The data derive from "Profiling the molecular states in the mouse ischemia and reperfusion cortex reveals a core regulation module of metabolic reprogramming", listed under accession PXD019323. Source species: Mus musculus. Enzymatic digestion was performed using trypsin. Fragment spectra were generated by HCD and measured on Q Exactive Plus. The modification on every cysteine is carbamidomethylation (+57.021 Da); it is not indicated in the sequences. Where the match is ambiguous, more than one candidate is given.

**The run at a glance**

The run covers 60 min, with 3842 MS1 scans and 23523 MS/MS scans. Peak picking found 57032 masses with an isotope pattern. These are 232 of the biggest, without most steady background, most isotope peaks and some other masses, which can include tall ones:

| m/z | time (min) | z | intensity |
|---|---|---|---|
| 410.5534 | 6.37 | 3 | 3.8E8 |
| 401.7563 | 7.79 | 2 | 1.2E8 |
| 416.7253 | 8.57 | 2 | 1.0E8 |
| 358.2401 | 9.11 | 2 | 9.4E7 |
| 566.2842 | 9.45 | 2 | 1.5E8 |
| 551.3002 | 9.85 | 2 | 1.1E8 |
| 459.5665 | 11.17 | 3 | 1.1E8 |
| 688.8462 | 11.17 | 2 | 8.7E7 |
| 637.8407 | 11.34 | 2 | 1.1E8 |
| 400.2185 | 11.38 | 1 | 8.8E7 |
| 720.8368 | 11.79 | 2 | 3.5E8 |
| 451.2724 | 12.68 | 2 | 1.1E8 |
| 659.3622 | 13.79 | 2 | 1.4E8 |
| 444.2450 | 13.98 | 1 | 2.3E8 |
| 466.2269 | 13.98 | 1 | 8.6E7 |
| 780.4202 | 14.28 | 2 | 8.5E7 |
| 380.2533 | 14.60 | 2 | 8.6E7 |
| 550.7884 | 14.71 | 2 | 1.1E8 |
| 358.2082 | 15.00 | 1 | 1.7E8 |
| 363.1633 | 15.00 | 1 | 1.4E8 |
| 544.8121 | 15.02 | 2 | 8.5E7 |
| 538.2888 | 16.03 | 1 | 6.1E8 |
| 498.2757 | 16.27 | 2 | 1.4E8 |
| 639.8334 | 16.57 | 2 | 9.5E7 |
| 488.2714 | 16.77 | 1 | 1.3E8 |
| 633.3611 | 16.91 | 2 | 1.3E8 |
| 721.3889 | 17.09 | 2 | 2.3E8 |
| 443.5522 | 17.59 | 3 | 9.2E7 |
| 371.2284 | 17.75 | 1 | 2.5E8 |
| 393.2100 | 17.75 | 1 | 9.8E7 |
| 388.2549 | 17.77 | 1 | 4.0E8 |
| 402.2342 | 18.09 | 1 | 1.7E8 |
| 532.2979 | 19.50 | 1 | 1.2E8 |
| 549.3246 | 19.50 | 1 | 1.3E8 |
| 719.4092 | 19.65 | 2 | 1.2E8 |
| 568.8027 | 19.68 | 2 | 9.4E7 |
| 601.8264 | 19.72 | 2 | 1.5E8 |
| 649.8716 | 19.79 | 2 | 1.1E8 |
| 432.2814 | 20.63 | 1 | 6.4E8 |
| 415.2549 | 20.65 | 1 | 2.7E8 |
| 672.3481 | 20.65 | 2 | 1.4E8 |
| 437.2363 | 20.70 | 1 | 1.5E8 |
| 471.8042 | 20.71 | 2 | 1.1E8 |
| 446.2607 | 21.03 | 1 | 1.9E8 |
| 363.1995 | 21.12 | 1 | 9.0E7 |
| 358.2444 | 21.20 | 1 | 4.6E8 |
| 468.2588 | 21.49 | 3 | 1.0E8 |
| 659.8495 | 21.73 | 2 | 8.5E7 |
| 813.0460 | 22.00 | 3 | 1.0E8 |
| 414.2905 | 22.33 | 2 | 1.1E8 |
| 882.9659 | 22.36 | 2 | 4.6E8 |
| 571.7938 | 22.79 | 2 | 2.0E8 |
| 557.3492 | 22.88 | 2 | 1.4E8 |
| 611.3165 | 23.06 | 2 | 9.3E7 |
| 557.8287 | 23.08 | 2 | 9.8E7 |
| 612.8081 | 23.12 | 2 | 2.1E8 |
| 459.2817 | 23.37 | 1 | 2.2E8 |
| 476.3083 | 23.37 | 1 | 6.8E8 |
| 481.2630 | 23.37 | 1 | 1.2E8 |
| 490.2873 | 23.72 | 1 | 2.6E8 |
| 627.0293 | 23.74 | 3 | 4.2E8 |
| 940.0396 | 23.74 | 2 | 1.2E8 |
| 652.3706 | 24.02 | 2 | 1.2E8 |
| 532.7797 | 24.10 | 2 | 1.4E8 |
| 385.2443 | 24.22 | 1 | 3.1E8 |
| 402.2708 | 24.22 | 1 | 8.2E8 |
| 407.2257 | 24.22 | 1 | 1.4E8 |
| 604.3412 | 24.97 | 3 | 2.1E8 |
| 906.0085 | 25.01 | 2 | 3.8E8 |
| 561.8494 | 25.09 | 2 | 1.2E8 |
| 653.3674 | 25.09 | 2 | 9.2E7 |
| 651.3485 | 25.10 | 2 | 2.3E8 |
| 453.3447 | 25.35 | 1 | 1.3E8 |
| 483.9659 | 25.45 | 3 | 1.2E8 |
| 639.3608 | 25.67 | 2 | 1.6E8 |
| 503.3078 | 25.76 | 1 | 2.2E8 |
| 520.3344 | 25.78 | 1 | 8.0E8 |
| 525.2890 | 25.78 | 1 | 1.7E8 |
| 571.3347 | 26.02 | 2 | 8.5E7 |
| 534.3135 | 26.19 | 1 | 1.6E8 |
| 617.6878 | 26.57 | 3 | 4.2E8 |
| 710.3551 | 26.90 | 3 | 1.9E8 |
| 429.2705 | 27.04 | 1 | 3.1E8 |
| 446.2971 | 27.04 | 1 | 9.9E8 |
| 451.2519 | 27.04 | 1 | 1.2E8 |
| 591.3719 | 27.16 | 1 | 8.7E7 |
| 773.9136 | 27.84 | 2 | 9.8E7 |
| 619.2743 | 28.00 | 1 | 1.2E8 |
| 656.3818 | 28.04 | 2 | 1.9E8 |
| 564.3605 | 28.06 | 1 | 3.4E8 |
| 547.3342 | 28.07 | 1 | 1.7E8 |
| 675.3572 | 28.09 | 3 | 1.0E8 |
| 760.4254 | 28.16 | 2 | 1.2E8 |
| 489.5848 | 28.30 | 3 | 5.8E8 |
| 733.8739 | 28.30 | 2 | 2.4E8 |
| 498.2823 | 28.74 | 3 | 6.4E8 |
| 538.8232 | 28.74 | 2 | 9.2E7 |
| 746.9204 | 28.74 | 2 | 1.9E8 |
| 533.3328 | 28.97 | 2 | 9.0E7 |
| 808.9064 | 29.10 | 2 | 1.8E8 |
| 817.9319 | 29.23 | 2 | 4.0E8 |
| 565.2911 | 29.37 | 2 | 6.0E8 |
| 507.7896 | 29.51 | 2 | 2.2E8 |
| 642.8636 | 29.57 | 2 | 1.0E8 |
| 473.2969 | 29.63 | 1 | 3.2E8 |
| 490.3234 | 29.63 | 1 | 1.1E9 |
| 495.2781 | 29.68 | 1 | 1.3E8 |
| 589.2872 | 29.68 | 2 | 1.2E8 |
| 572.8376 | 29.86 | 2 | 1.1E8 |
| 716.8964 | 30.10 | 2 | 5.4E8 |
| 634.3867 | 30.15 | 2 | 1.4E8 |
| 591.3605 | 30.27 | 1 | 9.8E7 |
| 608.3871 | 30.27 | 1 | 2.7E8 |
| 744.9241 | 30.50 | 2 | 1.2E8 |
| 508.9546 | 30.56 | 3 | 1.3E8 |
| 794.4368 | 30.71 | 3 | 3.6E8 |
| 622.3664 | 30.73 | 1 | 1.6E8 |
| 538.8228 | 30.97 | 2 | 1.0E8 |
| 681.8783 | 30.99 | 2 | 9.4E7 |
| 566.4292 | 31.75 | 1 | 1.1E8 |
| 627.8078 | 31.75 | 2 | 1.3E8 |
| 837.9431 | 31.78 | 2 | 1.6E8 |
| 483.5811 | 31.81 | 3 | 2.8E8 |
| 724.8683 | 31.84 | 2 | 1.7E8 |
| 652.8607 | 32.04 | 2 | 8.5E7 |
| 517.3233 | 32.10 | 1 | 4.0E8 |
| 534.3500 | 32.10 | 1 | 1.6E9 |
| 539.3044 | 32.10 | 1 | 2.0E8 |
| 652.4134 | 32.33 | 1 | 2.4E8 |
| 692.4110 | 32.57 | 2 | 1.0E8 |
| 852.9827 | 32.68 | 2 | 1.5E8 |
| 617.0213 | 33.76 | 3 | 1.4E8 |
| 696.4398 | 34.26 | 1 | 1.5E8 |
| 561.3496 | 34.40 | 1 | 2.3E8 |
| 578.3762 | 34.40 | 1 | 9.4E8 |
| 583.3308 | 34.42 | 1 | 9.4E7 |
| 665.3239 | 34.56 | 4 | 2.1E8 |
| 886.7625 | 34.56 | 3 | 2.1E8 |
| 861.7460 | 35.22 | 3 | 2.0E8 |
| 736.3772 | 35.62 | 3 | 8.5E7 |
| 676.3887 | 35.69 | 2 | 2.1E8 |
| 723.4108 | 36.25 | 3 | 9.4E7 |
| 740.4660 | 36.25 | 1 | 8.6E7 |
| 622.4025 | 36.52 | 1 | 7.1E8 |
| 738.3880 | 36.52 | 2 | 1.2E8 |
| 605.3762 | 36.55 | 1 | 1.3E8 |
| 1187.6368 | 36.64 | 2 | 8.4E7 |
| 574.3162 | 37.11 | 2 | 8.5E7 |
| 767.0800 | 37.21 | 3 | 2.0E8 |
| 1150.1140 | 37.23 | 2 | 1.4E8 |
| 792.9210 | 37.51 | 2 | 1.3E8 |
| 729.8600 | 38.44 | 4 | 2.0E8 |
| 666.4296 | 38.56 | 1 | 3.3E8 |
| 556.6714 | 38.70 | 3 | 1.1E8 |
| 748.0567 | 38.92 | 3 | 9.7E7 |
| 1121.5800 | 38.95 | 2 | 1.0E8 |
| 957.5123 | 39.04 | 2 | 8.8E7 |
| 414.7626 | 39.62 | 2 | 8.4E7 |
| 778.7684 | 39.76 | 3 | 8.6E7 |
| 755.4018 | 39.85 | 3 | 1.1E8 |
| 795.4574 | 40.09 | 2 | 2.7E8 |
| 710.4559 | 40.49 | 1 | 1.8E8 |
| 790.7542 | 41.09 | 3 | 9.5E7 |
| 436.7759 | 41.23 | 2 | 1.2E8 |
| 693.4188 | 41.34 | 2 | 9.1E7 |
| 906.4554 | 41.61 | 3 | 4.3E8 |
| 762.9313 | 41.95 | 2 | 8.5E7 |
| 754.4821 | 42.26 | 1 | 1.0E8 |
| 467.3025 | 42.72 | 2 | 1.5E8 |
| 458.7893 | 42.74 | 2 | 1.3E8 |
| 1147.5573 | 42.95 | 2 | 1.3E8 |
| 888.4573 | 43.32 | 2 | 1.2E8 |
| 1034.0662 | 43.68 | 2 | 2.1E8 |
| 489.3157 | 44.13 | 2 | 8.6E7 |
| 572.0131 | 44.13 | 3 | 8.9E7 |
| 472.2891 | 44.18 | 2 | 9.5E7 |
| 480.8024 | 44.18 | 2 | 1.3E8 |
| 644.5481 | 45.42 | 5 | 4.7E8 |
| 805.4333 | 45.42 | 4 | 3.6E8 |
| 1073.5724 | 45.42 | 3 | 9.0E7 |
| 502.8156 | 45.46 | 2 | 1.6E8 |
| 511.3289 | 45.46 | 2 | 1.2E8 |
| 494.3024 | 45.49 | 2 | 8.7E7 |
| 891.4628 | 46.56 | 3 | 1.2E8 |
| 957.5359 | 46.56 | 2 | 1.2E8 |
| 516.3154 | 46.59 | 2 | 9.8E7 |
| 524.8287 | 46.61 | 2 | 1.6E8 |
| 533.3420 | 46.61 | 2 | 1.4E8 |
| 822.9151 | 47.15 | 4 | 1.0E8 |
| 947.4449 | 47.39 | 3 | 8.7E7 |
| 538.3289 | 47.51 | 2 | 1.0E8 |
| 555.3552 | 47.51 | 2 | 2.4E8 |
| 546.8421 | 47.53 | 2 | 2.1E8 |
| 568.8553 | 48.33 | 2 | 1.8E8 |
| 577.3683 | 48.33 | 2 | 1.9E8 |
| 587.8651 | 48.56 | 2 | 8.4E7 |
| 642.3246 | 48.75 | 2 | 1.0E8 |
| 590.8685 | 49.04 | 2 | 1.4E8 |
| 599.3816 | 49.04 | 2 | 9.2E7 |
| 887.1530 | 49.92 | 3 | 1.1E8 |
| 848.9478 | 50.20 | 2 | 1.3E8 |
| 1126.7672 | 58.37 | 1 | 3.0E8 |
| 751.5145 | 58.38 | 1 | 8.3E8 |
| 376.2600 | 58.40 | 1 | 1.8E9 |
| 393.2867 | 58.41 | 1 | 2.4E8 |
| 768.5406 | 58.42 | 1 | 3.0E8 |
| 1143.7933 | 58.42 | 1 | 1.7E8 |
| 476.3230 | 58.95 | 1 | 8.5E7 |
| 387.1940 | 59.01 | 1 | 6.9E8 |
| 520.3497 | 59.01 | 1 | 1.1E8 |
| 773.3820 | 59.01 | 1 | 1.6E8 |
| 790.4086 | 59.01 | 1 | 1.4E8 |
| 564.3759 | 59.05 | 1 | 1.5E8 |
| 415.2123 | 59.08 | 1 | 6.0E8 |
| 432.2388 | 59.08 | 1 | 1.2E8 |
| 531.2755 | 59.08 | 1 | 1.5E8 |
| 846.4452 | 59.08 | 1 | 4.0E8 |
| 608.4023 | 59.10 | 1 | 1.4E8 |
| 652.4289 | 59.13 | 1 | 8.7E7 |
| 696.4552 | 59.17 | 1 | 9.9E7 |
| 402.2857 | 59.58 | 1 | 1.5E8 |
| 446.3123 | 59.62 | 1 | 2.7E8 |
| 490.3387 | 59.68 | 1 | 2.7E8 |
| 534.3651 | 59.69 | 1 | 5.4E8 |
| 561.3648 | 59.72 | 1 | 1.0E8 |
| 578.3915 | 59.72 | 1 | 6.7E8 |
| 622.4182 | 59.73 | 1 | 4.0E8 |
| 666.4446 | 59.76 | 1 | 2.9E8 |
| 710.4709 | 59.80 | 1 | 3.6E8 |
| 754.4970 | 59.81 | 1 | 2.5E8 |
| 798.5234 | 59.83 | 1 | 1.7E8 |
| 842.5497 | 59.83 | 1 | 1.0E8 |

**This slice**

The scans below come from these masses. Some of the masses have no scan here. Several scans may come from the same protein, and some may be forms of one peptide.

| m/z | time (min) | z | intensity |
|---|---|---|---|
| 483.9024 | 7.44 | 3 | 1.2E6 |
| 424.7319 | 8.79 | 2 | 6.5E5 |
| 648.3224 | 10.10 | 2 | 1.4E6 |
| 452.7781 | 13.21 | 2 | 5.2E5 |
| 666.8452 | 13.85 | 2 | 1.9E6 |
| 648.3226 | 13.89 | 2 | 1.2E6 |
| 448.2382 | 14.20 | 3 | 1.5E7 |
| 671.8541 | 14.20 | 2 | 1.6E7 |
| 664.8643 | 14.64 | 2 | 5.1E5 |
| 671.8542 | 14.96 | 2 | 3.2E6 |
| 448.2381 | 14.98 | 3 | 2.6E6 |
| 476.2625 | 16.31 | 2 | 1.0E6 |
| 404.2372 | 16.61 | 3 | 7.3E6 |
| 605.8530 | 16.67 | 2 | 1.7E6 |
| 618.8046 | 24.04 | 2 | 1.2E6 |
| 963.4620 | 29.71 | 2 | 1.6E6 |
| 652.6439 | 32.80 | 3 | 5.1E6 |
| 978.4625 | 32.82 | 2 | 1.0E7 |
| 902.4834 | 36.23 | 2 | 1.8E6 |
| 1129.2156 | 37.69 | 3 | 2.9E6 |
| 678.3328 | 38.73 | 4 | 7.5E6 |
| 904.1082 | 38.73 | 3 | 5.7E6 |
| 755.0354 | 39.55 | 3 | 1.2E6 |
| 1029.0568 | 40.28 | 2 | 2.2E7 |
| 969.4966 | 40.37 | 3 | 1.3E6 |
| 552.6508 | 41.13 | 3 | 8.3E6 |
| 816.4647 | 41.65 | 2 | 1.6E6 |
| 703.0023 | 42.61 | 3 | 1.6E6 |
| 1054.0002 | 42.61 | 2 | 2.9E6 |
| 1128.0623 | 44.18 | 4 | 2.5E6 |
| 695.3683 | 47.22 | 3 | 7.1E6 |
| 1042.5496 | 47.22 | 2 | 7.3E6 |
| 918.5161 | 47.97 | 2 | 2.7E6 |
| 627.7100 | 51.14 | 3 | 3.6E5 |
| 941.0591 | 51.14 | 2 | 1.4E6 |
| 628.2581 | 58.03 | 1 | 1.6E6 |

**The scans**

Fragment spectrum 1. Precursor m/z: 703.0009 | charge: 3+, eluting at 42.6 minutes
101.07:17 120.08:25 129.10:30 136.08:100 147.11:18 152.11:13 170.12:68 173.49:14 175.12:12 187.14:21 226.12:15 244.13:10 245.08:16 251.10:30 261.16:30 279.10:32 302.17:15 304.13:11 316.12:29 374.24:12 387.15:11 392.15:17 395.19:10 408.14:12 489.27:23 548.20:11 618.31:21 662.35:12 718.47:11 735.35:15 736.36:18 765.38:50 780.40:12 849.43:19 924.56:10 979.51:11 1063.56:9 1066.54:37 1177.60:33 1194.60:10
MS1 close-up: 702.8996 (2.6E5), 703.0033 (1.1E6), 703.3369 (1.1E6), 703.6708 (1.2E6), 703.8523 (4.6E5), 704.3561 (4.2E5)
Best match: YDEAASYIQSK(hib)FEDLNK (probable, 90%)
Fragment annotation: {"y1": 147.11, "y2": 261.16, "y3": 374.24, "y4": 489.27, "y5": 618.31, "y6": 765.38, "y7": 979.51, "y8": 1066.54, "y9": 1194.60, "b2": 279.10, "b3": 408.14, "y1-18": 129.10, "y2-17": 244.13, "a2": 251.10, "internal DE": 245.08, "internal SK(hib)": 302.17, "internal DEA": 316.12, "internal DEAA": 387.15, "internal FED": 392.15, "imm(Q)": 101.07, "imm(F)": 120.08, "imm(Y)": 136.08}

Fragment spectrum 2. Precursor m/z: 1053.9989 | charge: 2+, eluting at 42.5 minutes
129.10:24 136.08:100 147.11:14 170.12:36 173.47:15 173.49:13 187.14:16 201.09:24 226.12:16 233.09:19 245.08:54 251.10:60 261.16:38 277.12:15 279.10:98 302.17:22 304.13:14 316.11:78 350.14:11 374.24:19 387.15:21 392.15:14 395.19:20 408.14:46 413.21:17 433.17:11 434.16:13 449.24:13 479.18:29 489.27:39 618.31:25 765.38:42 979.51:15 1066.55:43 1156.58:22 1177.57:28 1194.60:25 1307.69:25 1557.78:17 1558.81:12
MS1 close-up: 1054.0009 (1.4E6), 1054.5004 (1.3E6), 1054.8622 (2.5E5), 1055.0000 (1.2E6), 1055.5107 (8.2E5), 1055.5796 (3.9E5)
The same neutral mass as scan 1, in a different charge state and at about the same time. The peaks in common include that scan's y2, y3, y4, y5, y6, y7, y8 and y9.
Best match: YDEAASYIQSK(hib)FEDLNK (probable, 90%)
Fragment annotation: {"y1": 147.11, "y2": 261.16, "y3": 374.24, "y4": 489.27, "y5": 618.31, "y6": 765.38, "y7": 979.51, "y8": 1066.55, "y9": 1194.60, "y10": 1307.69, "y12": 1557.78, "b2": 279.10, "b3": 408.14, "b4": 479.18, "y1-18": 129.10, "y9-17": 1177.57, "a2": 251.10, "internal EA": 201.09, "internal DE": 245.08, "internal FE": 277.12, "internal SK(hib)": 302.17, "internal DEA": 316.11, "internal DEAA": 387.15, "internal FED": 392.15, "internal SK(hib)F": 449.24, "imm(Y)": 136.08}

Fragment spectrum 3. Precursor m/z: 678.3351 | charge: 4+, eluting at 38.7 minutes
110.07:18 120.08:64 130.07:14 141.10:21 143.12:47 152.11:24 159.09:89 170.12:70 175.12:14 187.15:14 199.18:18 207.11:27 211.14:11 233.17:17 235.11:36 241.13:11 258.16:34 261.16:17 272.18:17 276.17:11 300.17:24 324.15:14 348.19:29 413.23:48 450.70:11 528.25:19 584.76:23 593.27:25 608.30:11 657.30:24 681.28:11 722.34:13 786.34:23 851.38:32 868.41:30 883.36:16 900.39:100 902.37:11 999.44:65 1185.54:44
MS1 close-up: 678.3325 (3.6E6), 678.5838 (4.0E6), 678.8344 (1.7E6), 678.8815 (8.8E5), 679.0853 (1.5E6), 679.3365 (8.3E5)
Best match: GIWHNNEK(hib)SFLIWVNEEDHTR (probable, 85%)
Fragment annotation: {"y1": 175.12, "y2": 276.17, "y3": 413.23, "y4": 528.25, "y5": 657.30, "y6": 786.34, "y7": 900.39, "y7^2": 450.70, "y9": 1185.54, "y9^2": 593.27, "b5": 608.30, "b6": 722.34, "b7": 851.38, "y7-17": 883.36, "y9-17^2": 584.76, "a2": 143.12, "internal SF-28": 207.11, "internal FL-28": 233.17, "internal SF": 235.11, "internal FL": 261.16, "internal IW-28": 272.18, "internal IW": 300.17, "internal WH": 324.15, "internal SFL": 348.19, "imm(H)": 110.07, "imm(F)": 120.08, "imm(W)": 159.09}

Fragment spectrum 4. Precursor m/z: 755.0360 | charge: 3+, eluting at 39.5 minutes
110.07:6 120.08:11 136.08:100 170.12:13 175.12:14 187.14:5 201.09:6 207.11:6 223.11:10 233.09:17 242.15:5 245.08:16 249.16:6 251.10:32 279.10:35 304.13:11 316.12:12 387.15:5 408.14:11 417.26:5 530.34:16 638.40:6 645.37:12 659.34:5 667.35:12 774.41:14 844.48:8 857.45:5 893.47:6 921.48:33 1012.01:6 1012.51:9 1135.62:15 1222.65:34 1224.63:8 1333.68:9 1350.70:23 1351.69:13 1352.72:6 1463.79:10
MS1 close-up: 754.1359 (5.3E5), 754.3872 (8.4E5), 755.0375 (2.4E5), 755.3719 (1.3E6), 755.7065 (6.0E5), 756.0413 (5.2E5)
Relative to scan 2, this peptide measures about 156.10 Da heavier. Shared peaks include scan 2's b2 and b3. Moved by the same mass: scan 2's y2 to 417.26 (y3 here), y3 to 530.34 (y4 here), y4 to 645.37 (y5 here), y5 to 774.41 (y6 here), y6 to 921.48 (y7 here).
Best match: YDEAASYIQSK(hib)FEDLNKR (probable, 90%)
Fragment annotation: {"y1": 175.12, "y3": 417.26, "y4": 530.34, "y5": 645.37, "y6": 774.41, "y7": 921.48, "y8": 1135.62, "y9": 1222.65, "y10": 1350.70, "y11": 1463.79, "y13^2": 857.45, "b2": 279.10, "b3": 408.14, "y10-17": 1333.68, "y10-17^2": 667.35, "a2": 251.10, "internal EA": 201.09, "internal IQ": 242.15, "internal DE": 245.08, "internal DEA": 316.12, "internal DEAA": 387.15, "imm(F)": 120.08, "imm(Y)": 136.08}

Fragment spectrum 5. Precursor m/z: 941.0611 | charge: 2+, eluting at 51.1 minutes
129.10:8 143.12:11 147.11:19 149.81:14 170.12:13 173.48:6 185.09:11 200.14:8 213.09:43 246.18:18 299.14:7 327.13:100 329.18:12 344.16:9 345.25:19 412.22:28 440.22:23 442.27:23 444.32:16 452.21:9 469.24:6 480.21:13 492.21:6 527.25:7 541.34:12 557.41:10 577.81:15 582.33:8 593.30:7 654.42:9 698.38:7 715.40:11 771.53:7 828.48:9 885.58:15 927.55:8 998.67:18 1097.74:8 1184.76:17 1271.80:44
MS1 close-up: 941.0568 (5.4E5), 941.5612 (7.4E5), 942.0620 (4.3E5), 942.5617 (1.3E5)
Best match: GLPDNISSVLNK(hib)LVVVK (probable, 90%)
Fragment annotation: {"y1": 147.11, "y2": 246.18, "y3": 345.25, "y4": 444.32, "y5": 557.41, "y6": 771.53, "y7": 885.58, "y8": 998.67, "y9": 1097.74, "y10": 1184.76, "y11": 1271.80, "y1-18": 129.10, "b5-17": 480.21, "b6-17": 593.30, "a2": 143.12, "internal PDN": 327.13, "internal LPDN": 440.22, "internal LNK(hib)": 442.27, "internal PDNIS": 527.25, "internal VLNK(hib)": 541.34}

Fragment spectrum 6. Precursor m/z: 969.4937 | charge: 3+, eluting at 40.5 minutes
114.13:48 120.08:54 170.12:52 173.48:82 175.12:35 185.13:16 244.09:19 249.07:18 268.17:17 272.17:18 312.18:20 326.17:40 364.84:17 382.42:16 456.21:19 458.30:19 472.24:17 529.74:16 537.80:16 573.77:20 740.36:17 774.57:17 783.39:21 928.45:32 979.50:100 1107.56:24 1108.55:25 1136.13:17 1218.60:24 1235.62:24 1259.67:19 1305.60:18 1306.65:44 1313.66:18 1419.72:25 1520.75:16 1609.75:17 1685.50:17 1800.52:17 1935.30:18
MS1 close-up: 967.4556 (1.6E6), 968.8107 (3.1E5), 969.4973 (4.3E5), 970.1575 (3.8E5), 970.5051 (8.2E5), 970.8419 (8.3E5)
Best match: QK(hib)EVNENFAIDLIAQQPVNEVEHR (uncertain, 40%)
Fragment annotation: {"y1": 175.12, "y2": 312.18, "y6": 783.39, "y8": 979.50, "y9": 1107.56, "y10": 1235.62, "y11": 1306.65, "y12": 1419.72, "b3": 472.24, "b7": 928.45, "b9^2": 573.77, "y10-17": 1218.60, "b2-17": 326.17, "b7-17^2": 456.21, "b8-17^2": 529.74, "internal AI": 185.13, "imm(F)": 120.08}

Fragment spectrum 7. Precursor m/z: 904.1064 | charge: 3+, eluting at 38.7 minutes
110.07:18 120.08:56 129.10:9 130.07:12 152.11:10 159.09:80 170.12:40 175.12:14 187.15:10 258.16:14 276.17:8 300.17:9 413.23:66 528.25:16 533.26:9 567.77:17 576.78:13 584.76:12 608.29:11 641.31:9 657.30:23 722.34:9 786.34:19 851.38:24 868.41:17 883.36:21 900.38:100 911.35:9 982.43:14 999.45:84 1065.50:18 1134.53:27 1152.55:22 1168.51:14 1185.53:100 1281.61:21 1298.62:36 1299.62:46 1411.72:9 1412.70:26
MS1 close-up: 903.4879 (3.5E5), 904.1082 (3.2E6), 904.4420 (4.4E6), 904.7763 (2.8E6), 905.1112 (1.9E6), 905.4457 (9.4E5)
Same neutral mass as scan 3, at another charge and at about the same time. Shared peaks include scan 3's y1, y2, y3, y4, y5, y6, y7 and y9.
Best match: GIWHNNEK(hib)SFLIWVNEEDHTR (probable, 90%)
Fragment annotation: {"y1": 175.12, "y2": 276.17, "y3": 413.23, "y4": 528.25, "y5": 657.30, "y6": 786.34, "y7": 900.38, "y8": 999.45, "y9": 1185.53, "y10": 1298.62, "b5": 608.29, "b6": 722.34, "b7": 851.38, "b8": 1065.50, "b8^2": 533.26, "b9": 1152.55, "b9^2": 576.78, "b10": 1299.62, "b11": 1412.70, "y7-17": 883.36, "y8-17": 982.43, "y9-17": 1168.51, "y9-17^2": 584.76, "b9-18": 1134.53, "b9-18^2": 567.77, "b10-18": 1281.61, "b10-18^2": 641.31, "internal IW": 300.17, "imm(H)": 110.07, "imm(F)": 120.08, "imm(W)": 159.09}

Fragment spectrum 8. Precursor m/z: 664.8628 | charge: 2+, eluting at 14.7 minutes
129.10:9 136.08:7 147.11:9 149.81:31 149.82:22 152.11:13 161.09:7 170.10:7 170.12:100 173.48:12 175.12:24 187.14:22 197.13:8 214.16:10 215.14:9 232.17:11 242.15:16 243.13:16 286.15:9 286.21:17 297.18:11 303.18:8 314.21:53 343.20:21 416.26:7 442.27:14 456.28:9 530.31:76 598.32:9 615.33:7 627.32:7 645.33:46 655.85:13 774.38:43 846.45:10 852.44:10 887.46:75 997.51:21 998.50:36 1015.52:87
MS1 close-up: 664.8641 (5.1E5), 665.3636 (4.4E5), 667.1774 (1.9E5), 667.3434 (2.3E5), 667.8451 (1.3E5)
Best match: VK(hib)QLEDNIQR (probable, 90%)
Fragment annotation: {"y1": 175.12, "y2": 303.18, "y3": 416.26, "y4": 530.31, "y5": 645.33, "y6": 774.38, "y7": 887.46, "y8": 1015.52, "y9^2": 615.33, "b2": 314.21, "b3": 442.27, "y2-17": 286.15, "y5-18": 627.32, "y8-18": 997.51, "y8-17": 998.50, "b2-17": 297.18, "a2": 286.21, "p-18^2": 655.85, "internal QL-28": 214.16, "internal LE-28": 215.14, "internal QL": 242.15, "internal LE": 243.13, "internal K(hib)Q": 343.20, "internal K(hib)QL": 456.28}

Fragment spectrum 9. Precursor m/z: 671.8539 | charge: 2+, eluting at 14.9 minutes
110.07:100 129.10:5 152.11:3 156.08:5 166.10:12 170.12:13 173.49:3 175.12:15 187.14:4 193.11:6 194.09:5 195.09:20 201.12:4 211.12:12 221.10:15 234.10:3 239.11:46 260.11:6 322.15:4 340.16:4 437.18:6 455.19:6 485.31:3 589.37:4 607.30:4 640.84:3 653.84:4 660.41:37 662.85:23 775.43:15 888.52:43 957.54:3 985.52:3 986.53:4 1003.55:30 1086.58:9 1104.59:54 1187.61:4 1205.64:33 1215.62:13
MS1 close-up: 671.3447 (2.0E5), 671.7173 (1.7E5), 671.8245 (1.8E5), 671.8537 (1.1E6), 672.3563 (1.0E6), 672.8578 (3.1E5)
Best match: HTTDLDASK(hib)IR (probable, 90%)
Fragment annotation: {"y1": 175.12, "y4": 589.37, "y5": 660.41, "y6": 775.43, "y7": 888.52, "y8": 1003.55, "y9": 1104.59, "y10": 1205.64, "b2": 239.11, "b3": 340.16, "b4": 455.19, "y3-17": 485.31, "y9-18": 1086.58, "b2-18": 221.10, "b3-18": 322.15, "b4-18": 437.18, "a2": 211.12, "p-18^2": 662.85, "imm(H)": 110.07}

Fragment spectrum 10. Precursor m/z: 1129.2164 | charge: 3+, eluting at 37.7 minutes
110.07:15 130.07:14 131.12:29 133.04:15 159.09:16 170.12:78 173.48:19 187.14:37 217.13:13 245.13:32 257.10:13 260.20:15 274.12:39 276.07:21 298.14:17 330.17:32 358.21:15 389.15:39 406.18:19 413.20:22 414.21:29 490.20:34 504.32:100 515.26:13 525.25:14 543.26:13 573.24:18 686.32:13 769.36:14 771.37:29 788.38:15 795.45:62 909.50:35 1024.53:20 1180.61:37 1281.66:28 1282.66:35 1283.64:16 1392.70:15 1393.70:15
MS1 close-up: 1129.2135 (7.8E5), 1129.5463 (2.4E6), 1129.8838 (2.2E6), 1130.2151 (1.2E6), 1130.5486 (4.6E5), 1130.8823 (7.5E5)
Best match: LCDK(hib)TTPTGWTLDQCIQTGVDNPGHPFIK (outside chance, 35%)
Fragment annotation: {"y2": 260.20, "y4": 504.32, "y7": 795.45, "y8": 909.50, "y9": 1024.53, "y11": 1180.61, "y12": 1281.66, "b2": 274.12, "b3": 389.15, "b13^2": 788.38, "y13-17": 1392.70, "b5-18": 686.32, "internal PF-28": 217.13, "internal PF": 245.13, "internal CD": 276.07, "internal DK(hib)": 330.17, "internal PFI": 358.21, "internal CDK(hib)": 490.20, "internal PTGWT": 543.26, "imm(H)": 110.07, "imm(C(cam))": 133.04, "imm(W)": 159.09, "y12+i": 1282.66, "y13-17+i": 1393.70}

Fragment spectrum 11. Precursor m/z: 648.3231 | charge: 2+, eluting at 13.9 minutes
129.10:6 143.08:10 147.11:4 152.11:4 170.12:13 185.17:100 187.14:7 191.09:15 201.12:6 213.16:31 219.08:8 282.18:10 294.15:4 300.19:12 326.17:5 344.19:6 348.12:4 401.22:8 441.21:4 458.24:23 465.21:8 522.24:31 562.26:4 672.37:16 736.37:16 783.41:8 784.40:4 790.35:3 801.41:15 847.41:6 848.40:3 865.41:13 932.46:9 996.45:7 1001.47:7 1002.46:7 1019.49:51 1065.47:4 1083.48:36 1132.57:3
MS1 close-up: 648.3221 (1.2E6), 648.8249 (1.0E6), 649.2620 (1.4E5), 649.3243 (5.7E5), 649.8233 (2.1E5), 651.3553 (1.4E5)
Best match: VISMEK(hib)GGNM(ox)K (probable, 90%)
Fragment annotation: {"y1": 147.11, "y2": 294.15, "y4": 465.21, "y5": 522.24, "y6": 736.37, "y7": 865.41, "y8": 996.45, "y9": 1083.48, "b2": 213.16, "b3": 300.19, "y1-18": 129.10, "y4-64": 401.22, "y5-64": 458.24, "y6-64": 672.37, "y7-64": 801.41, "y7-18": 847.41, "y8-64": 932.46, "y9-64": 1019.49, "y9-18": 1065.47, "y10-64": 1132.57, "b3-18": 282.18, "a2": 185.17, "internal SM-28": 191.09, "internal IS": 201.12, "internal SM": 219.08, "internal SME": 348.12, "internal SMEK(hib)": 562.26}

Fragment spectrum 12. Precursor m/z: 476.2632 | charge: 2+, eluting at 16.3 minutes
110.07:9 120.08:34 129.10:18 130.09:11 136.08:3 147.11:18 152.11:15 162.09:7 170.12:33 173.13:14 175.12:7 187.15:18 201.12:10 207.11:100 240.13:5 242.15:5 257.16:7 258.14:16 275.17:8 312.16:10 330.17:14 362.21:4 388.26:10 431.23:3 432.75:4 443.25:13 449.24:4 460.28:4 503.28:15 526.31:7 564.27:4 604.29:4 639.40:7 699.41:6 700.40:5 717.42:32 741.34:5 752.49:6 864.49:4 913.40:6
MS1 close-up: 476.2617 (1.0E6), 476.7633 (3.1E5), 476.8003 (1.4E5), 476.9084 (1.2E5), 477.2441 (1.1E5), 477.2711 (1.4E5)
Best match: SFK(hib)DLQK (probable, 90%)
Fragment annotation: {"y1": 147.11, "y2": 275.17, "y3": 388.26, "y4": 503.28, "y5": 717.42, "y6": 864.49, "y6^2": 432.75, "b3": 449.24, "b4": 564.27, "y1-18": 129.10, "y1-17": 130.09, "y2-18": 257.16, "y2-17": 258.14, "y5-18": 699.41, "y5-17": 700.40, "b3-18": 431.23, "a2": 207.11, "internal LQ": 242.15, "internal K(hib)D": 330.17, "internal FK(hib)": 362.21, "internal K(hib)DL": 443.25, "imm(F)": 120.08}

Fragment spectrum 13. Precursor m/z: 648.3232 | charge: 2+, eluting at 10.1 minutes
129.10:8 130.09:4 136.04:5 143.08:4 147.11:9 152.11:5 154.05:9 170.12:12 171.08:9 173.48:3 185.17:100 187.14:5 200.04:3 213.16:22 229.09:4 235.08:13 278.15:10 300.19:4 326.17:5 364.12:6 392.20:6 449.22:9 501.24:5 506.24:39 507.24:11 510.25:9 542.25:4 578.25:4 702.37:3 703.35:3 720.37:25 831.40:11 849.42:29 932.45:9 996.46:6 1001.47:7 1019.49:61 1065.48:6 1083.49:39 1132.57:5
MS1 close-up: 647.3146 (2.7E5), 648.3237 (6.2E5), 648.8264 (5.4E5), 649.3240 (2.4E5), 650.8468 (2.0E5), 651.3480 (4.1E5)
Same precursor as scan 11, but 4 min earlier. A modification may sit on another residue here, which would move the fragments between the two sites. Shared peaks include scan 11's b2, b3, y1, y8 and y9.
Best match: VISM(ox)EK(hib)GGNMK (probable, 90%)
Fragment annotation: {"y1": 147.11, "y2": 278.15, "y3": 392.20, "y4": 449.22, "y5": 506.24, "y6": 720.37, "y7": 849.42, "y8": 996.46, "y9": 1083.49, "y9^2": 542.25, "b2": 213.16, "b3": 300.19, "y1-18": 129.10, "y1-17": 130.09, "y6-17": 703.35, "y7-18": 831.40, "y8-64": 932.45, "y9-64": 1019.49, "y9-18": 1065.48, "y9-64^2": 510.25, "y10-64": 1132.57, "b9-17": 1001.47, "a2": 185.17, "internal GGN": 229.09, "internal SM(ox)": 235.08, "internal SM(ox)E": 364.12, "internal SM(ox)EK(hib)": 578.25}

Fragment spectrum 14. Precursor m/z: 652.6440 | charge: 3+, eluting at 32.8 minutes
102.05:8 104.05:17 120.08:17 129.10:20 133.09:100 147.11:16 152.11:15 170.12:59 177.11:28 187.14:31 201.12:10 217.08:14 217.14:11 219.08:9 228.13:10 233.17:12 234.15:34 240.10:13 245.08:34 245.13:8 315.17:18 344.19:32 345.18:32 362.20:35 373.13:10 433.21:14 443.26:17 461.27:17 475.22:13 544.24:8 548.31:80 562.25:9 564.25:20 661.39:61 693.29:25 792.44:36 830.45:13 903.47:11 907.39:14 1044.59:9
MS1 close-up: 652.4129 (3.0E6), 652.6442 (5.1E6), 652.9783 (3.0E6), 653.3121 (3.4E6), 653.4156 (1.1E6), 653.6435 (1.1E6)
Best match: MSMK(hib)EVDEQMLSVQSK (probable, 90%)
Fragment annotation: {"y1": 147.11, "y2": 234.15, "y3": 362.20, "y4": 461.27, "y5": 548.31, "y6": 661.39, "y7": 792.44, "b2": 219.08, "b4": 564.25, "b5": 693.29, "b7": 907.39, "y1-18": 129.10, "y3-17": 345.18, "y8-17": 903.47, "internal LS": 201.12, "internal DE-28": 217.08, "internal ML-28": 217.14, "internal VQ": 228.13, "internal DE": 245.08, "internal ML": 245.13, "internal SVQ": 315.17, "internal DEQ": 373.13, "internal SMK(hib)": 433.21, "internal MK(hib)E": 475.22, "internal SMK(hib)E": 562.25, "imm(E)": 102.05, "imm(M)": 104.05}

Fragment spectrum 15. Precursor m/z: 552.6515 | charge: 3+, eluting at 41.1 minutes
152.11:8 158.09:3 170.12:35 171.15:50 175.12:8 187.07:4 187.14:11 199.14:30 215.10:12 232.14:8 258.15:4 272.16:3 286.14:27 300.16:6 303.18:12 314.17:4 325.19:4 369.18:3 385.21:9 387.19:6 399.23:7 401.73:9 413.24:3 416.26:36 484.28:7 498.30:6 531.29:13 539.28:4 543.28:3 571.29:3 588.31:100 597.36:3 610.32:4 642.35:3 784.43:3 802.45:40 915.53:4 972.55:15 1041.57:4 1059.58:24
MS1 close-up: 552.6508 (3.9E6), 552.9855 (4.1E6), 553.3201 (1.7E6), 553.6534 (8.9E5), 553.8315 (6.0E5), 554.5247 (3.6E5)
Best match: VVVDALSGLK(hib)GDLAGR (probable, 90%)
Fragment annotation: {"y1": 175.12, "y2": 232.14, "y3": 303.18, "y4": 416.26, "y5": 531.29, "y6": 588.31, "y7": 802.45, "y7^2": 401.73, "y8": 915.53, "y9": 972.55, "y10": 1059.58, "b2": 199.14, "b4": 413.24, "b5": 484.28, "b6": 597.36, "y1-17": 158.09, "y6-17": 571.29, "y7-18": 784.43, "y10-18": 1041.57, "a2": 171.15, "internal DA": 187.07, "internal VD": 215.10, "internal LSG": 258.15, "internal K(hib)G": 272.16, "internal VDA": 286.14, "internal DAL": 300.16, "internal VVD": 314.17, "internal K(hib)GD": 387.19, "internal VDAL": 399.23}

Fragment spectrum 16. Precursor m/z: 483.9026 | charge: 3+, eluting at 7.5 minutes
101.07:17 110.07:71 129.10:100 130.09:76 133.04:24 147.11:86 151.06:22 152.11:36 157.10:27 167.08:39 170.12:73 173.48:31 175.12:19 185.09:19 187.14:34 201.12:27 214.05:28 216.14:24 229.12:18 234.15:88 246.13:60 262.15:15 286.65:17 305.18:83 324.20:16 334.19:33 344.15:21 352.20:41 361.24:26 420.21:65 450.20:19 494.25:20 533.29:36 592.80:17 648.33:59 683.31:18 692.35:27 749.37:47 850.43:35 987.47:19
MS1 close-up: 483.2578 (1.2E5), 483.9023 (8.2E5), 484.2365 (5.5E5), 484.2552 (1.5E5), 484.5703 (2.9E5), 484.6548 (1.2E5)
Best match: TM(ox)K(hib)HTTDLDASK (probable, 90%)
Fragment annotation: {"y1": 147.11, "y2": 234.15, "y3": 305.18, "y4": 420.21, "y5": 533.29, "y6": 648.33, "y7": 749.37, "y8": 850.43, "y9": 987.47, "y9^2": 494.25, "y1-18": 129.10, "y1-17": 130.09, "y2-18": 216.14, "b2-64": 185.09, "b5-18": 683.31, "b7-18^2": 450.20, "internal DL-28": 201.12, "internal DL": 229.12, "internal K(hib)H-28": 324.20, "internal DLD": 344.15, "internal K(hib)H": 352.20, "imm(H)": 110.07}

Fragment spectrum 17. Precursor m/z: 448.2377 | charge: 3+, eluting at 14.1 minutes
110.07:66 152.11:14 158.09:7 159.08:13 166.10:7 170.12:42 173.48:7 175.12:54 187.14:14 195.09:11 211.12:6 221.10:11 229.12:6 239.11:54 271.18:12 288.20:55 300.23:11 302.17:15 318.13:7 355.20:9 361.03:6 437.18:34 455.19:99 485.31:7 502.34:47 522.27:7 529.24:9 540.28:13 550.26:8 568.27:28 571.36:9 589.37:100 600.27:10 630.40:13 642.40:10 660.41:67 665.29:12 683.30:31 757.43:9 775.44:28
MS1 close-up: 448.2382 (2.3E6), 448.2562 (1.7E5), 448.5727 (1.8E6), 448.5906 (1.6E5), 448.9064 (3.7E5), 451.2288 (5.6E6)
Same neutral mass as scan 9, at another charge. The peaks in common include scan 9's b2, b4, y1, y4, y5 and y6.
Best match: HTTDLDASK(hib)IR (probable, 90%)
Fragment annotation: {"y1": 175.12, "y2": 288.20, "y3": 502.34, "y4": 589.37, "y5": 660.41, "y6": 775.44, "b2": 239.11, "b4": 455.19, "b5": 568.27, "b6": 683.30, "y1-17": 158.09, "y2-17": 271.18, "y3-17": 485.31, "y4-18": 571.36, "y5-18": 642.40, "y6-18": 757.43, "b2-18": 221.10, "b4-18": 437.18, "b5-18": 550.26, "b6-18": 665.29, "a2": 211.12, "a5": 540.28, "internal AS": 159.08, "internal DL": 229.12, "internal SK(hib)": 302.17, "internal TTD": 318.13, "imm(H)": 110.07}

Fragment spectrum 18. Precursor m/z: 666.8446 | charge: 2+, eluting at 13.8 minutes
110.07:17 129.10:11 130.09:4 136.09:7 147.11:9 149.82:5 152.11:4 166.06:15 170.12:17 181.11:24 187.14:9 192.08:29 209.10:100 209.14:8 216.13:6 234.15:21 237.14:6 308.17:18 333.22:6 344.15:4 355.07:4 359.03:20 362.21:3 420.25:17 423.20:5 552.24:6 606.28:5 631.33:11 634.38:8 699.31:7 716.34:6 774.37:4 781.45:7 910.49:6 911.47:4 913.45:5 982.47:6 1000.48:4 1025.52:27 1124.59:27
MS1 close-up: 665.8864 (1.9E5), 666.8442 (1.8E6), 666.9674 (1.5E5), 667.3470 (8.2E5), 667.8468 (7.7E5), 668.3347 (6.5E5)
Best match: AHVDEFK(hib)SVSK (probable, 90%)
Fragment annotation: {"y1": 147.11, "y2": 234.15, "y3": 333.22, "y4": 420.25, "y5": 634.38, "y6": 781.45, "y7": 910.49, "y8": 1025.52, "y9": 1124.59, "y10^2": 631.33, "b2": 209.10, "b3": 308.17, "b4": 423.20, "b5": 552.24, "b6": 699.31, "b8": 1000.48, "y1-18": 129.10, "y1-17": 130.09, "y2-18": 216.13, "b8-18": 982.47, "a2": 181.11, "internal HV": 237.14, "internal VDE": 344.15, "internal FK(hib)": 362.21, "internal DEFK(hib)": 606.28, "imm(H)": 110.07}

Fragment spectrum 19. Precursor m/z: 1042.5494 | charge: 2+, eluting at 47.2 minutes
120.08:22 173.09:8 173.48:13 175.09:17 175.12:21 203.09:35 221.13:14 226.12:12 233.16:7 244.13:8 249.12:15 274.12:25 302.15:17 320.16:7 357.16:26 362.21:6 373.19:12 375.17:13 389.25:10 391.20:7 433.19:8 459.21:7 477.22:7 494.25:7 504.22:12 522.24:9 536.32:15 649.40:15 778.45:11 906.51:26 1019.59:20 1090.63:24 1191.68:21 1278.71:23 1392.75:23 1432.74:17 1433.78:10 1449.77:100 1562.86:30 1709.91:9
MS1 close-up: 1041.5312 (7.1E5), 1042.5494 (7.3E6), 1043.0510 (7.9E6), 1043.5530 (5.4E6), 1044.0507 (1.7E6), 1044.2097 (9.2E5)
Best match: MAATFIGNSTAIQELFK(hib)R (probable, 90%)
Fragment annotation: {"y1": 175.12, "y2": 389.25, "y3": 536.32, "y4": 649.40, "y5": 778.45, "y6": 906.51, "y7": 1019.59, "y8": 1090.63, "y9": 1191.68, "y10": 1278.71, "y11": 1392.75, "y12": 1449.77, "y13": 1562.86, "y14": 1709.91, "b2": 203.09, "b3": 274.12, "b4": 375.17, "b5": 522.24, "y12-17": 1432.74, "b4-18": 357.16, "a2": 175.09, "a5": 494.25, "internal AT": 173.09, "internal TF-28": 221.13, "internal AAT-18": 226.12, "internal AAT": 244.13, "internal TF": 249.12, "internal ATF-18": 302.15, "internal ATF": 320.16, "internal FK(hib)": 362.21, "internal AATF": 391.20, "imm(F)": 120.08}

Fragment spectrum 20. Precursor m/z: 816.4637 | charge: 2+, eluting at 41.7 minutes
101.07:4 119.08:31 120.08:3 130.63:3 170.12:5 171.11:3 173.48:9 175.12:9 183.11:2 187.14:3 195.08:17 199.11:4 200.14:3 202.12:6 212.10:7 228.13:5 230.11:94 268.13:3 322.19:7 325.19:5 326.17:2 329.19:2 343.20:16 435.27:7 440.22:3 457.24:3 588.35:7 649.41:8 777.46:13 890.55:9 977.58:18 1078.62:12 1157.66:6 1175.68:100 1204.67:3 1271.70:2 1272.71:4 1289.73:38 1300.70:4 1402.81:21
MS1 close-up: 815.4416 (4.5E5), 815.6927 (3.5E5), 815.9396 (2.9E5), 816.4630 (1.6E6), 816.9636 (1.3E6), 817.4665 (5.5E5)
Best match: TQLNPTSLQK(hib)LFR (probable, 90%)
Fragment annotation: {"y1": 175.12, "y2": 322.19, "y3": 435.27, "y4": 649.41, "y5": 777.46, "y6": 890.55, "y7": 977.58, "y8": 1078.62, "y9": 1175.68, "y9^2": 588.35, "y10": 1289.73, "y11": 1402.81, "b2": 230.11, "b3": 343.20, "b4": 457.24, "y9-18": 1157.66, "b2-18": 212.10, "b3-18": 325.19, "b3-17": 326.17, "b4-17": 440.22, "a2": 202.12, "internal PT-28": 171.11, "internal PT": 199.11, "internal LN-28": 200.14, "internal LN": 228.13, "internal SLQ": 329.19, "imm(Q)": 101.07, "imm(F)": 120.08}

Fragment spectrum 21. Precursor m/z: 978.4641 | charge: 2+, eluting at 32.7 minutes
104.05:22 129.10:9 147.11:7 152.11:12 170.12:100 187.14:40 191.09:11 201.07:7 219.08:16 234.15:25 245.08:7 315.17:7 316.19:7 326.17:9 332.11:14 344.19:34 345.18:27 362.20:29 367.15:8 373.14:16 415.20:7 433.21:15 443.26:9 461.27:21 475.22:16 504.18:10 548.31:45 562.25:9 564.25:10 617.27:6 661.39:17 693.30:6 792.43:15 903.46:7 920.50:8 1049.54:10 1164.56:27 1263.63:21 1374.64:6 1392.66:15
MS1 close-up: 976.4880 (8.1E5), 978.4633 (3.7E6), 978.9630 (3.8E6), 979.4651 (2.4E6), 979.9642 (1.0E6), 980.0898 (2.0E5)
Same neutral mass as scan 14, at another charge and at about the same time. Shared peaks include that scan's b5, y1, y2, y3, y4, y5, y6 and y7.
Best match: MSMK(hib)EVDEQMLSVQSK (probable, 90%)
Fragment annotation: {"y1": 147.11, "y2": 234.15, "y3": 362.20, "y4": 461.27, "y5": 548.31, "y6": 661.39, "y7": 792.43, "y8": 920.50, "y9": 1049.54, "y10": 1164.56, "y11": 1263.63, "y12": 1392.66, "b2": 219.08, "b4": 564.25, "b5": 693.30, "y1-18": 129.10, "y3-17": 345.18, "y4-18": 443.26, "y8-17": 903.46, "b2-18": 201.07, "b3-18": 332.11, "a2": 191.09, "internal DE": 245.08, "internal SVQ": 315.17, "internal DEQ": 373.14, "internal SMK(hib)-18": 415.20, "internal SMK(hib)": 433.21, "internal MK(hib)E": 475.22, "internal DEQM": 504.18, "internal SMK(hib)E": 562.25, "imm(M)": 104.05}

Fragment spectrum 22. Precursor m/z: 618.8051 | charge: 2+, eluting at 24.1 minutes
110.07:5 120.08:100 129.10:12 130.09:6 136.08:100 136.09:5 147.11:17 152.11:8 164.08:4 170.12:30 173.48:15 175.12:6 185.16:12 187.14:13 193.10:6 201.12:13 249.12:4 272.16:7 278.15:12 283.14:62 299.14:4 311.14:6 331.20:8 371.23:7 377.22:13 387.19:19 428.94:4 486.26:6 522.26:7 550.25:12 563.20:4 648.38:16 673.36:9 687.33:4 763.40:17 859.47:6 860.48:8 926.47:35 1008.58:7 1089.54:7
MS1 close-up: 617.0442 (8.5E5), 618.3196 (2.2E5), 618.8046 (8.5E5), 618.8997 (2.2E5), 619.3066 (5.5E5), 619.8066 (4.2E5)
Best match: FYYDGK(hib)VMK (probable, 90%)
Fragment annotation: {"y1": 147.11, "y2": 278.15, "y3": 377.22, "y5": 648.38, "y6": 763.40, "y7": 926.47, "y8": 1089.54, "b2": 311.14, "y1-18": 129.10, "y1-17": 130.09, "a2": 283.14, "internal GK(hib)": 272.16, "internal GK(hib)V": 371.23, "internal DGK(hib)": 387.19, "internal DGK(hib)V": 486.26, "internal YDGK(hib)": 550.25, "imm(F)": 120.08, "imm(Y)": 136.08}

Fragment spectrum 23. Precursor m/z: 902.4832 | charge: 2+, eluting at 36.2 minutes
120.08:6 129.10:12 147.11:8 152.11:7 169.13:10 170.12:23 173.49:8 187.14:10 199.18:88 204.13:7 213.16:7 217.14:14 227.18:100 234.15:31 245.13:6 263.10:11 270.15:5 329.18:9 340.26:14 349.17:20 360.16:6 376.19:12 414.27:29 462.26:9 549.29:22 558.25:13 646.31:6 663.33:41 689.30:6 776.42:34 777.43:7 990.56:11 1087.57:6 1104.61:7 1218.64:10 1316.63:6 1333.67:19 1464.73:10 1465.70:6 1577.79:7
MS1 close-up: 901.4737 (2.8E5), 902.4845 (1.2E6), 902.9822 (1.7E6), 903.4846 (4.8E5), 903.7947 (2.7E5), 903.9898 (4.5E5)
Best match: ILLMDNNK(hib)LNSLDSK (probable, 90%)
Fragment annotation: {"y1": 147.11, "y2": 234.15, "y3": 349.17, "y4": 462.26, "y5": 549.29, "y6": 663.33, "y7": 776.42, "y8": 990.56, "y9": 1104.61, "y10": 1218.64, "y11": 1333.67, "y12": 1464.73, "y13": 1577.79, "b2": 227.18, "b3": 340.26, "y1-18": 129.10, "y6-17": 646.31, "y9-17": 1087.57, "y11-17": 1316.63, "a2": 199.18, "internal LM-28": 217.14, "internal LM": 245.13, "internal NK(hib)": 329.18, "internal LMD": 360.16, "internal DNNK(hib)": 558.25}

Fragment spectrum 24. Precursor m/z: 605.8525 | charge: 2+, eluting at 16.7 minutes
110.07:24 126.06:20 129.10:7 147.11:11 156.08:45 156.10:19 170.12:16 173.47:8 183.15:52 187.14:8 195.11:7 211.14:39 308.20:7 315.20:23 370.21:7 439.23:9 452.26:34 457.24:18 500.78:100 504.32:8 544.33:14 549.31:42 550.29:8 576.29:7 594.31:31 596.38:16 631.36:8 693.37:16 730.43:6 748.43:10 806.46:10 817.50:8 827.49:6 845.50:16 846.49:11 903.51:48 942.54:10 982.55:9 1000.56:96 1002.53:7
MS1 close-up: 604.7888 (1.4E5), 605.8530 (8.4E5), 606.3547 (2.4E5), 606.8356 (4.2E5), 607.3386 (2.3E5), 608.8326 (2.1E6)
Best match: IPPPLVHSK(hib)H (probable, 90%)
Fragment annotation: {"y1": 156.08, "y2": 370.21, "y3": 457.24, "y4": 594.31, "y5": 693.37, "y6": 806.46, "y7": 903.51, "y7^2": 452.26, "y8": 1000.56, "y8^2": 500.78, "y9^2": 549.31, "b2": 211.14, "b3": 308.20, "y3-18": 439.23, "y4-18": 576.29, "y8-18": 982.55, "a2": 183.15, "internal PP": 195.11, "internal PPPLV": 504.32, "internal PPLVH": 544.33, "internal PPLVHS": 631.36, "imm(H)": 110.07}

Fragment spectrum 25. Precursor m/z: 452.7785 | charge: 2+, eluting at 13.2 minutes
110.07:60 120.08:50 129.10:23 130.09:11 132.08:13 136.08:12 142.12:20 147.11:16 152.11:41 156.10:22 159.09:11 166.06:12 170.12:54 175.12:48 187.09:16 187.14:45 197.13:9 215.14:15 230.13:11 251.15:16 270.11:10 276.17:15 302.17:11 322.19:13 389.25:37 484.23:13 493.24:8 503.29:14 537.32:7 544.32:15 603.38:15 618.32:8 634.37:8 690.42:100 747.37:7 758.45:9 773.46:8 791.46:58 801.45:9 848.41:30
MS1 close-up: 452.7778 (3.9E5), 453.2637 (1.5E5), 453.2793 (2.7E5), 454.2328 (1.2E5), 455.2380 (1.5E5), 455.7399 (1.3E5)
Best match: LTSK(hib)LTR (probable, 90%)
Fragment annotation: {"y1": 175.12, "y2": 276.17, "y3": 389.25, "y4": 603.38, "y5": 690.42, "y6": 791.46, "b2": 215.14, "b3": 302.17, "y6-18": 773.46, "b2-18": 197.13, "a2": 187.14}

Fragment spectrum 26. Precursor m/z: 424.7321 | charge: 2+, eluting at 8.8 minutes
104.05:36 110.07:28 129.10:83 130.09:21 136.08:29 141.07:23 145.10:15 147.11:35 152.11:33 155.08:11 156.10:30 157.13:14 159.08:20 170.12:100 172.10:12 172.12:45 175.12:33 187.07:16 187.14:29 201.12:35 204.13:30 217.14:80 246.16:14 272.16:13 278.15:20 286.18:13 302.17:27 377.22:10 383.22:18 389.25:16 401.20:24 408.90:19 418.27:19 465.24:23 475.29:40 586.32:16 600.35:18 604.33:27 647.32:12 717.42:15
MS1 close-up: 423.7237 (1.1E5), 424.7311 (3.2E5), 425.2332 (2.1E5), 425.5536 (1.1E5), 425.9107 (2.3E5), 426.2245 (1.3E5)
Best match: ADAK(hib)VMK (uncertain, 40%)
Fragment annotation: {"y1": 147.11, "y2": 278.15, "y3": 377.22, "b2": 187.07, "y1-18": 129.10, "y1-17": 130.09, "a2": 159.08, "imm(M)": 104.05}

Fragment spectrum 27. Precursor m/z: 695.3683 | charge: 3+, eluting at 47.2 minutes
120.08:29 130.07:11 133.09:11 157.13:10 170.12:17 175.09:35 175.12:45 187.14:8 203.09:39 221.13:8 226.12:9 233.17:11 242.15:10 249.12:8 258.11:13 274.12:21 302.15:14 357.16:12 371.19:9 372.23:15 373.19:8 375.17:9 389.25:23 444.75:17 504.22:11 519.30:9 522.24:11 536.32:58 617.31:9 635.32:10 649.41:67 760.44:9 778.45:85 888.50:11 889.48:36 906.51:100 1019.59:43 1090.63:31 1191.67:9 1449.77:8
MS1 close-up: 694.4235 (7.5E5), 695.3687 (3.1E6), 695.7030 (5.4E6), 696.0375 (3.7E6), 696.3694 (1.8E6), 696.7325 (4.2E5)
The same neutral mass as scan 19, at another charge and at about the same time. The peaks in common include that scan's y3, y4, y5, y6, y7, y8, y9 and y12.
Best match: MAATFIGNSTAIQELFK(hib)R (probable, 90%)
Fragment annotation: {"y1": 175.12, "y2": 389.25, "y3": 536.32, "y4": 649.41, "y5": 778.45, "y6": 906.51, "y7": 1019.59, "y8": 1090.63, "y9": 1191.67, "y12": 1449.77, "b2": 203.09, "b3": 274.12, "b4": 375.17, "b5": 522.24, "b6": 635.32, "y2-17": 372.23, "y3-17": 519.30, "y5-18": 760.44, "y6-18": 888.50, "y6-17": 889.48, "y6-18^2": 444.75, "b4-18": 357.16, "b6-18": 617.31, "a2": 175.09, "internal TF-28": 221.13, "internal IQ": 242.15, "internal TF": 249.12, "internal QE": 258.11, "internal IQE": 371.19, "imm(F)": 120.08}

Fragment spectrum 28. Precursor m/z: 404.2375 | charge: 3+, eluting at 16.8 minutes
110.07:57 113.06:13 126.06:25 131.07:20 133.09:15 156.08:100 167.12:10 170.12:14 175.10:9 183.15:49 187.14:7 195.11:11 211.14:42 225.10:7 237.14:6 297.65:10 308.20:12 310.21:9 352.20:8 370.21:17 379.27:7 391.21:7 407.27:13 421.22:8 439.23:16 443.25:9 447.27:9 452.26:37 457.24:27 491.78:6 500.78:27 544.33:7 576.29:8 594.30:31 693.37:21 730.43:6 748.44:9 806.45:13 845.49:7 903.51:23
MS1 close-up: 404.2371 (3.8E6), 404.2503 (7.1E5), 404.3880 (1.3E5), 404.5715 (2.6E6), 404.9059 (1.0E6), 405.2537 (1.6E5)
The same neutral mass as scan 24, at another charge and at about the same time. Recurring here: scan 24's y2, y3, y4, y5, y6, y7, y7^2 and y8^2.
Best match: IPPPLVHSK(hib)H (probable, 90%)
Fragment annotation: {"y1": 156.08, "y2": 370.21, "y3": 457.24, "y4": 594.30, "y4^2": 297.65, "y5": 693.37, "y6": 806.45, "y7": 903.51, "y7^2": 452.26, "y8^2": 500.78, "b2": 211.14, "b3": 308.20, "y2-18": 352.20, "y3-18": 439.23, "y4-18": 576.29, "y7-18^2": 443.25, "y8-18^2": 491.78, "a2": 183.15, "internal PP-28": 167.12, "internal PP": 195.11, "internal HS": 225.10, "internal VH": 237.14, "internal PLV": 310.21, "internal PPLV": 407.27, "internal PLVH": 447.27, "internal PPLVH": 544.33, "internal PLVHSK(hib)": 748.44, "imm(H)": 110.07}

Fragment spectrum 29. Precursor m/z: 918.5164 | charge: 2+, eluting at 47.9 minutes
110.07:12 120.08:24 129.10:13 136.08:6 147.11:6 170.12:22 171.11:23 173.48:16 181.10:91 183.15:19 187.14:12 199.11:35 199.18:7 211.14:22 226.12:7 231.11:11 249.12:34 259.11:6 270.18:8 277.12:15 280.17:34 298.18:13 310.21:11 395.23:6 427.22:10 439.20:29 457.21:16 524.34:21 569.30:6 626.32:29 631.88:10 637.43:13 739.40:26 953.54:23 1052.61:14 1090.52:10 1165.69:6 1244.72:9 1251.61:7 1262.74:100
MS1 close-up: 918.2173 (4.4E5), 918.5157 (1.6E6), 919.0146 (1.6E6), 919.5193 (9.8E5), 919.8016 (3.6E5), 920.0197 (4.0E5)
Best match: EFPTVPLVK(hib)LGSSFTK (probable, 90%)
Fragment annotation: {"y1": 147.11, "y3": 395.23, "y5": 569.30, "y6": 626.32, "y7": 739.40, "y8": 953.54, "y9": 1052.61, "y10": 1165.69, "y11": 1262.74, "y11^2": 631.88, "b2": 277.12, "y1-18": 129.10, "y11-18": 1244.72, "b2-18": 259.11, "b4-18": 457.21, "a2": 249.12, "internal LG": 171.11, "internal PT-18": 181.10, "internal PL-28": 183.15, "internal PT": 199.11, "internal PL": 211.14, "internal PTV-18": 280.17, "internal PTV": 298.18, "internal VPL": 310.21, "internal PLVK(hib)": 524.34, "internal PLVK(hib)L": 637.43, "imm(F)": 120.08}

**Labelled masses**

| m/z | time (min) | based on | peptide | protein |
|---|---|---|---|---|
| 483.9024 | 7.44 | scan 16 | TM(ox)K(hib)HTTDLDASK | Ckmt1 |
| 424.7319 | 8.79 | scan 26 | ADAK(hib)VMK (only a guess) | Top1, if the peptide is right |
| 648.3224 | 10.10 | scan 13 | VISM(ox)EK(hib)GGNMK | Ckmt1 (or a close relative) |
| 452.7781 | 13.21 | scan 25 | LTSK(hib)LTR | Mark3 (or a close relative) |
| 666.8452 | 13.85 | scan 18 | AHVDEFK(hib)SVSK | Ugp2 |
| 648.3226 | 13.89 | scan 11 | VISMEK(hib)GGNM(ox)K | Ckmt1 (or a close relative) |
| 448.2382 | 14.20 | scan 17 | HTTDLDASK(hib)IR | Ckmt1 |
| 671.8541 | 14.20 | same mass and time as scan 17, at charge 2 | HTTDLDASK(hib)IR | Ckmt1 |
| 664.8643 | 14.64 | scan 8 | VK(hib)QLEDNIQR | Pakap |
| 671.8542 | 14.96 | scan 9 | HTTDLDASK(hib)IR | Ckmt1 |
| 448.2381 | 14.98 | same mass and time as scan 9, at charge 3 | HTTDLDASK(hib)IR | Ckmt1 |
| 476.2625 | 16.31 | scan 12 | SFK(hib)DLQK | Pakap |
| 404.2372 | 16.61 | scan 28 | IPPPLVHSK(hib)H | Ckmt1 |
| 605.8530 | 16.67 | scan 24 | IPPPLVHSK(hib)H | Ckmt1 |
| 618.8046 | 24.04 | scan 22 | FYYDGK(hib)VMK | Top1 |
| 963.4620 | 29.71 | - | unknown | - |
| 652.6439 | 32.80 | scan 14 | MSMK(hib)EVDEQMLSVQSK | Tubb4a |
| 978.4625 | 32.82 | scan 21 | MSMK(hib)EVDEQMLSVQSK | Tubb4a |
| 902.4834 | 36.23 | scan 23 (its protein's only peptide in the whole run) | ILLMDNNK(hib)LNSLDSK | Lrrtm2 (rests on one peptide) |
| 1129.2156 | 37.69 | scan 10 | LCDK(hib)TTPTGWTLDQCIQTGVDNPGHPFIK (only a guess) | Ckmt1, if the peptide is right |
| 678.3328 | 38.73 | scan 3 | GIWHNNEK(hib)SFLIWVNEEDHTR | Ckmt1 |
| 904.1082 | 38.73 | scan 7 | GIWHNNEK(hib)SFLIWVNEEDHTR | Ckmt1 |
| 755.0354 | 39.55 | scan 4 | YDEAASYIQSK(hib)FEDLNKR | Gnai2 |
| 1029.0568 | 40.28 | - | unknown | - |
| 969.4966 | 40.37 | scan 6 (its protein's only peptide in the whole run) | QK(hib)EVNENFAIDLIAQQPVNEVEHR (only a guess) | Ndufs6, if the peptide is right (rests on one peptide) |
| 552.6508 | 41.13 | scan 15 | VVVDALSGLK(hib)GDLAGR | Ckmt1 |
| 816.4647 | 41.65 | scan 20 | TQLNPTSLQK(hib)LFR | Mark3 (or a close relative) |
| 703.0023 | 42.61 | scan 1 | YDEAASYIQSK(hib)FEDLNK | Gnai2 |
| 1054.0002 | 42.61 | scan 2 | YDEAASYIQSK(hib)FEDLNK | Gnai2 |
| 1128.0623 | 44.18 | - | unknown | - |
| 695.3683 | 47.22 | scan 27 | MAATFIGNSTAIQELFK(hib)R | Tubb4a |
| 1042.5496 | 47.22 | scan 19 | MAATFIGNSTAIQELFK(hib)R | Tubb4a |
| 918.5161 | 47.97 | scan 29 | EFPTVPLVK(hib)LGSSFTK | Ugp2 |
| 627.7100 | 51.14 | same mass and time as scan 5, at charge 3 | GLPDNISSVLNK(hib)LVVVK | Ugp2 |
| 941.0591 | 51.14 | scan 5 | GLPDNISSVLNK(hib)LVVVK | Ugp2 |
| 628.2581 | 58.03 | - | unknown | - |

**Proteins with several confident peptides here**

- Scans 1, 2 and 4: 2 peptides of Guanine nucleotide-binding protein G(i) subunit alpha-2 (Gnai2, P08752). These scans cover residues 297-314 of its 355 residues.
- Scans 3, 7, 9, 11, 13, 15, 16, 17, 24 and 28: 6 peptides of Creatine kinase U-type, mitochondrial (Ckmt1, P30275). These scans cover residues 138-151, 191-206, 250-281 and 409-418 of its 418 residues. 1 of the peptides could also come from a close relative. Scan 10 may belong here too.
- Scans 5, 18 and 29: 3 peptides of UTP--glucose-1-phosphate uridylyltransferase (Ugp2, Q91ZJ5). These scans cover residues 96-112, 313-323 and 423-438 of its 508 residues.
- Scans 8 and 12: 2 peptides of PALM2-AKAP2 fusion protein (Pakap, O54931). These scans cover residues 77-86 and 118-124 of its 1089 residues.
- Scans 14, 19, 21 and 27: 2 peptides of Tubulin beta-4A chain (Tubb4a, Q9D6F9). These scans cover residues 321-336 and 363-380 of its 444 residues.
- Scans 20 and 25: 2 peptides of MAP/microtubule affinity-regulating kinase 3 (Mark3, Q03141). These scans cover residues 90-102 and 608-614 of its 753 residues. Each could also come from a close relative.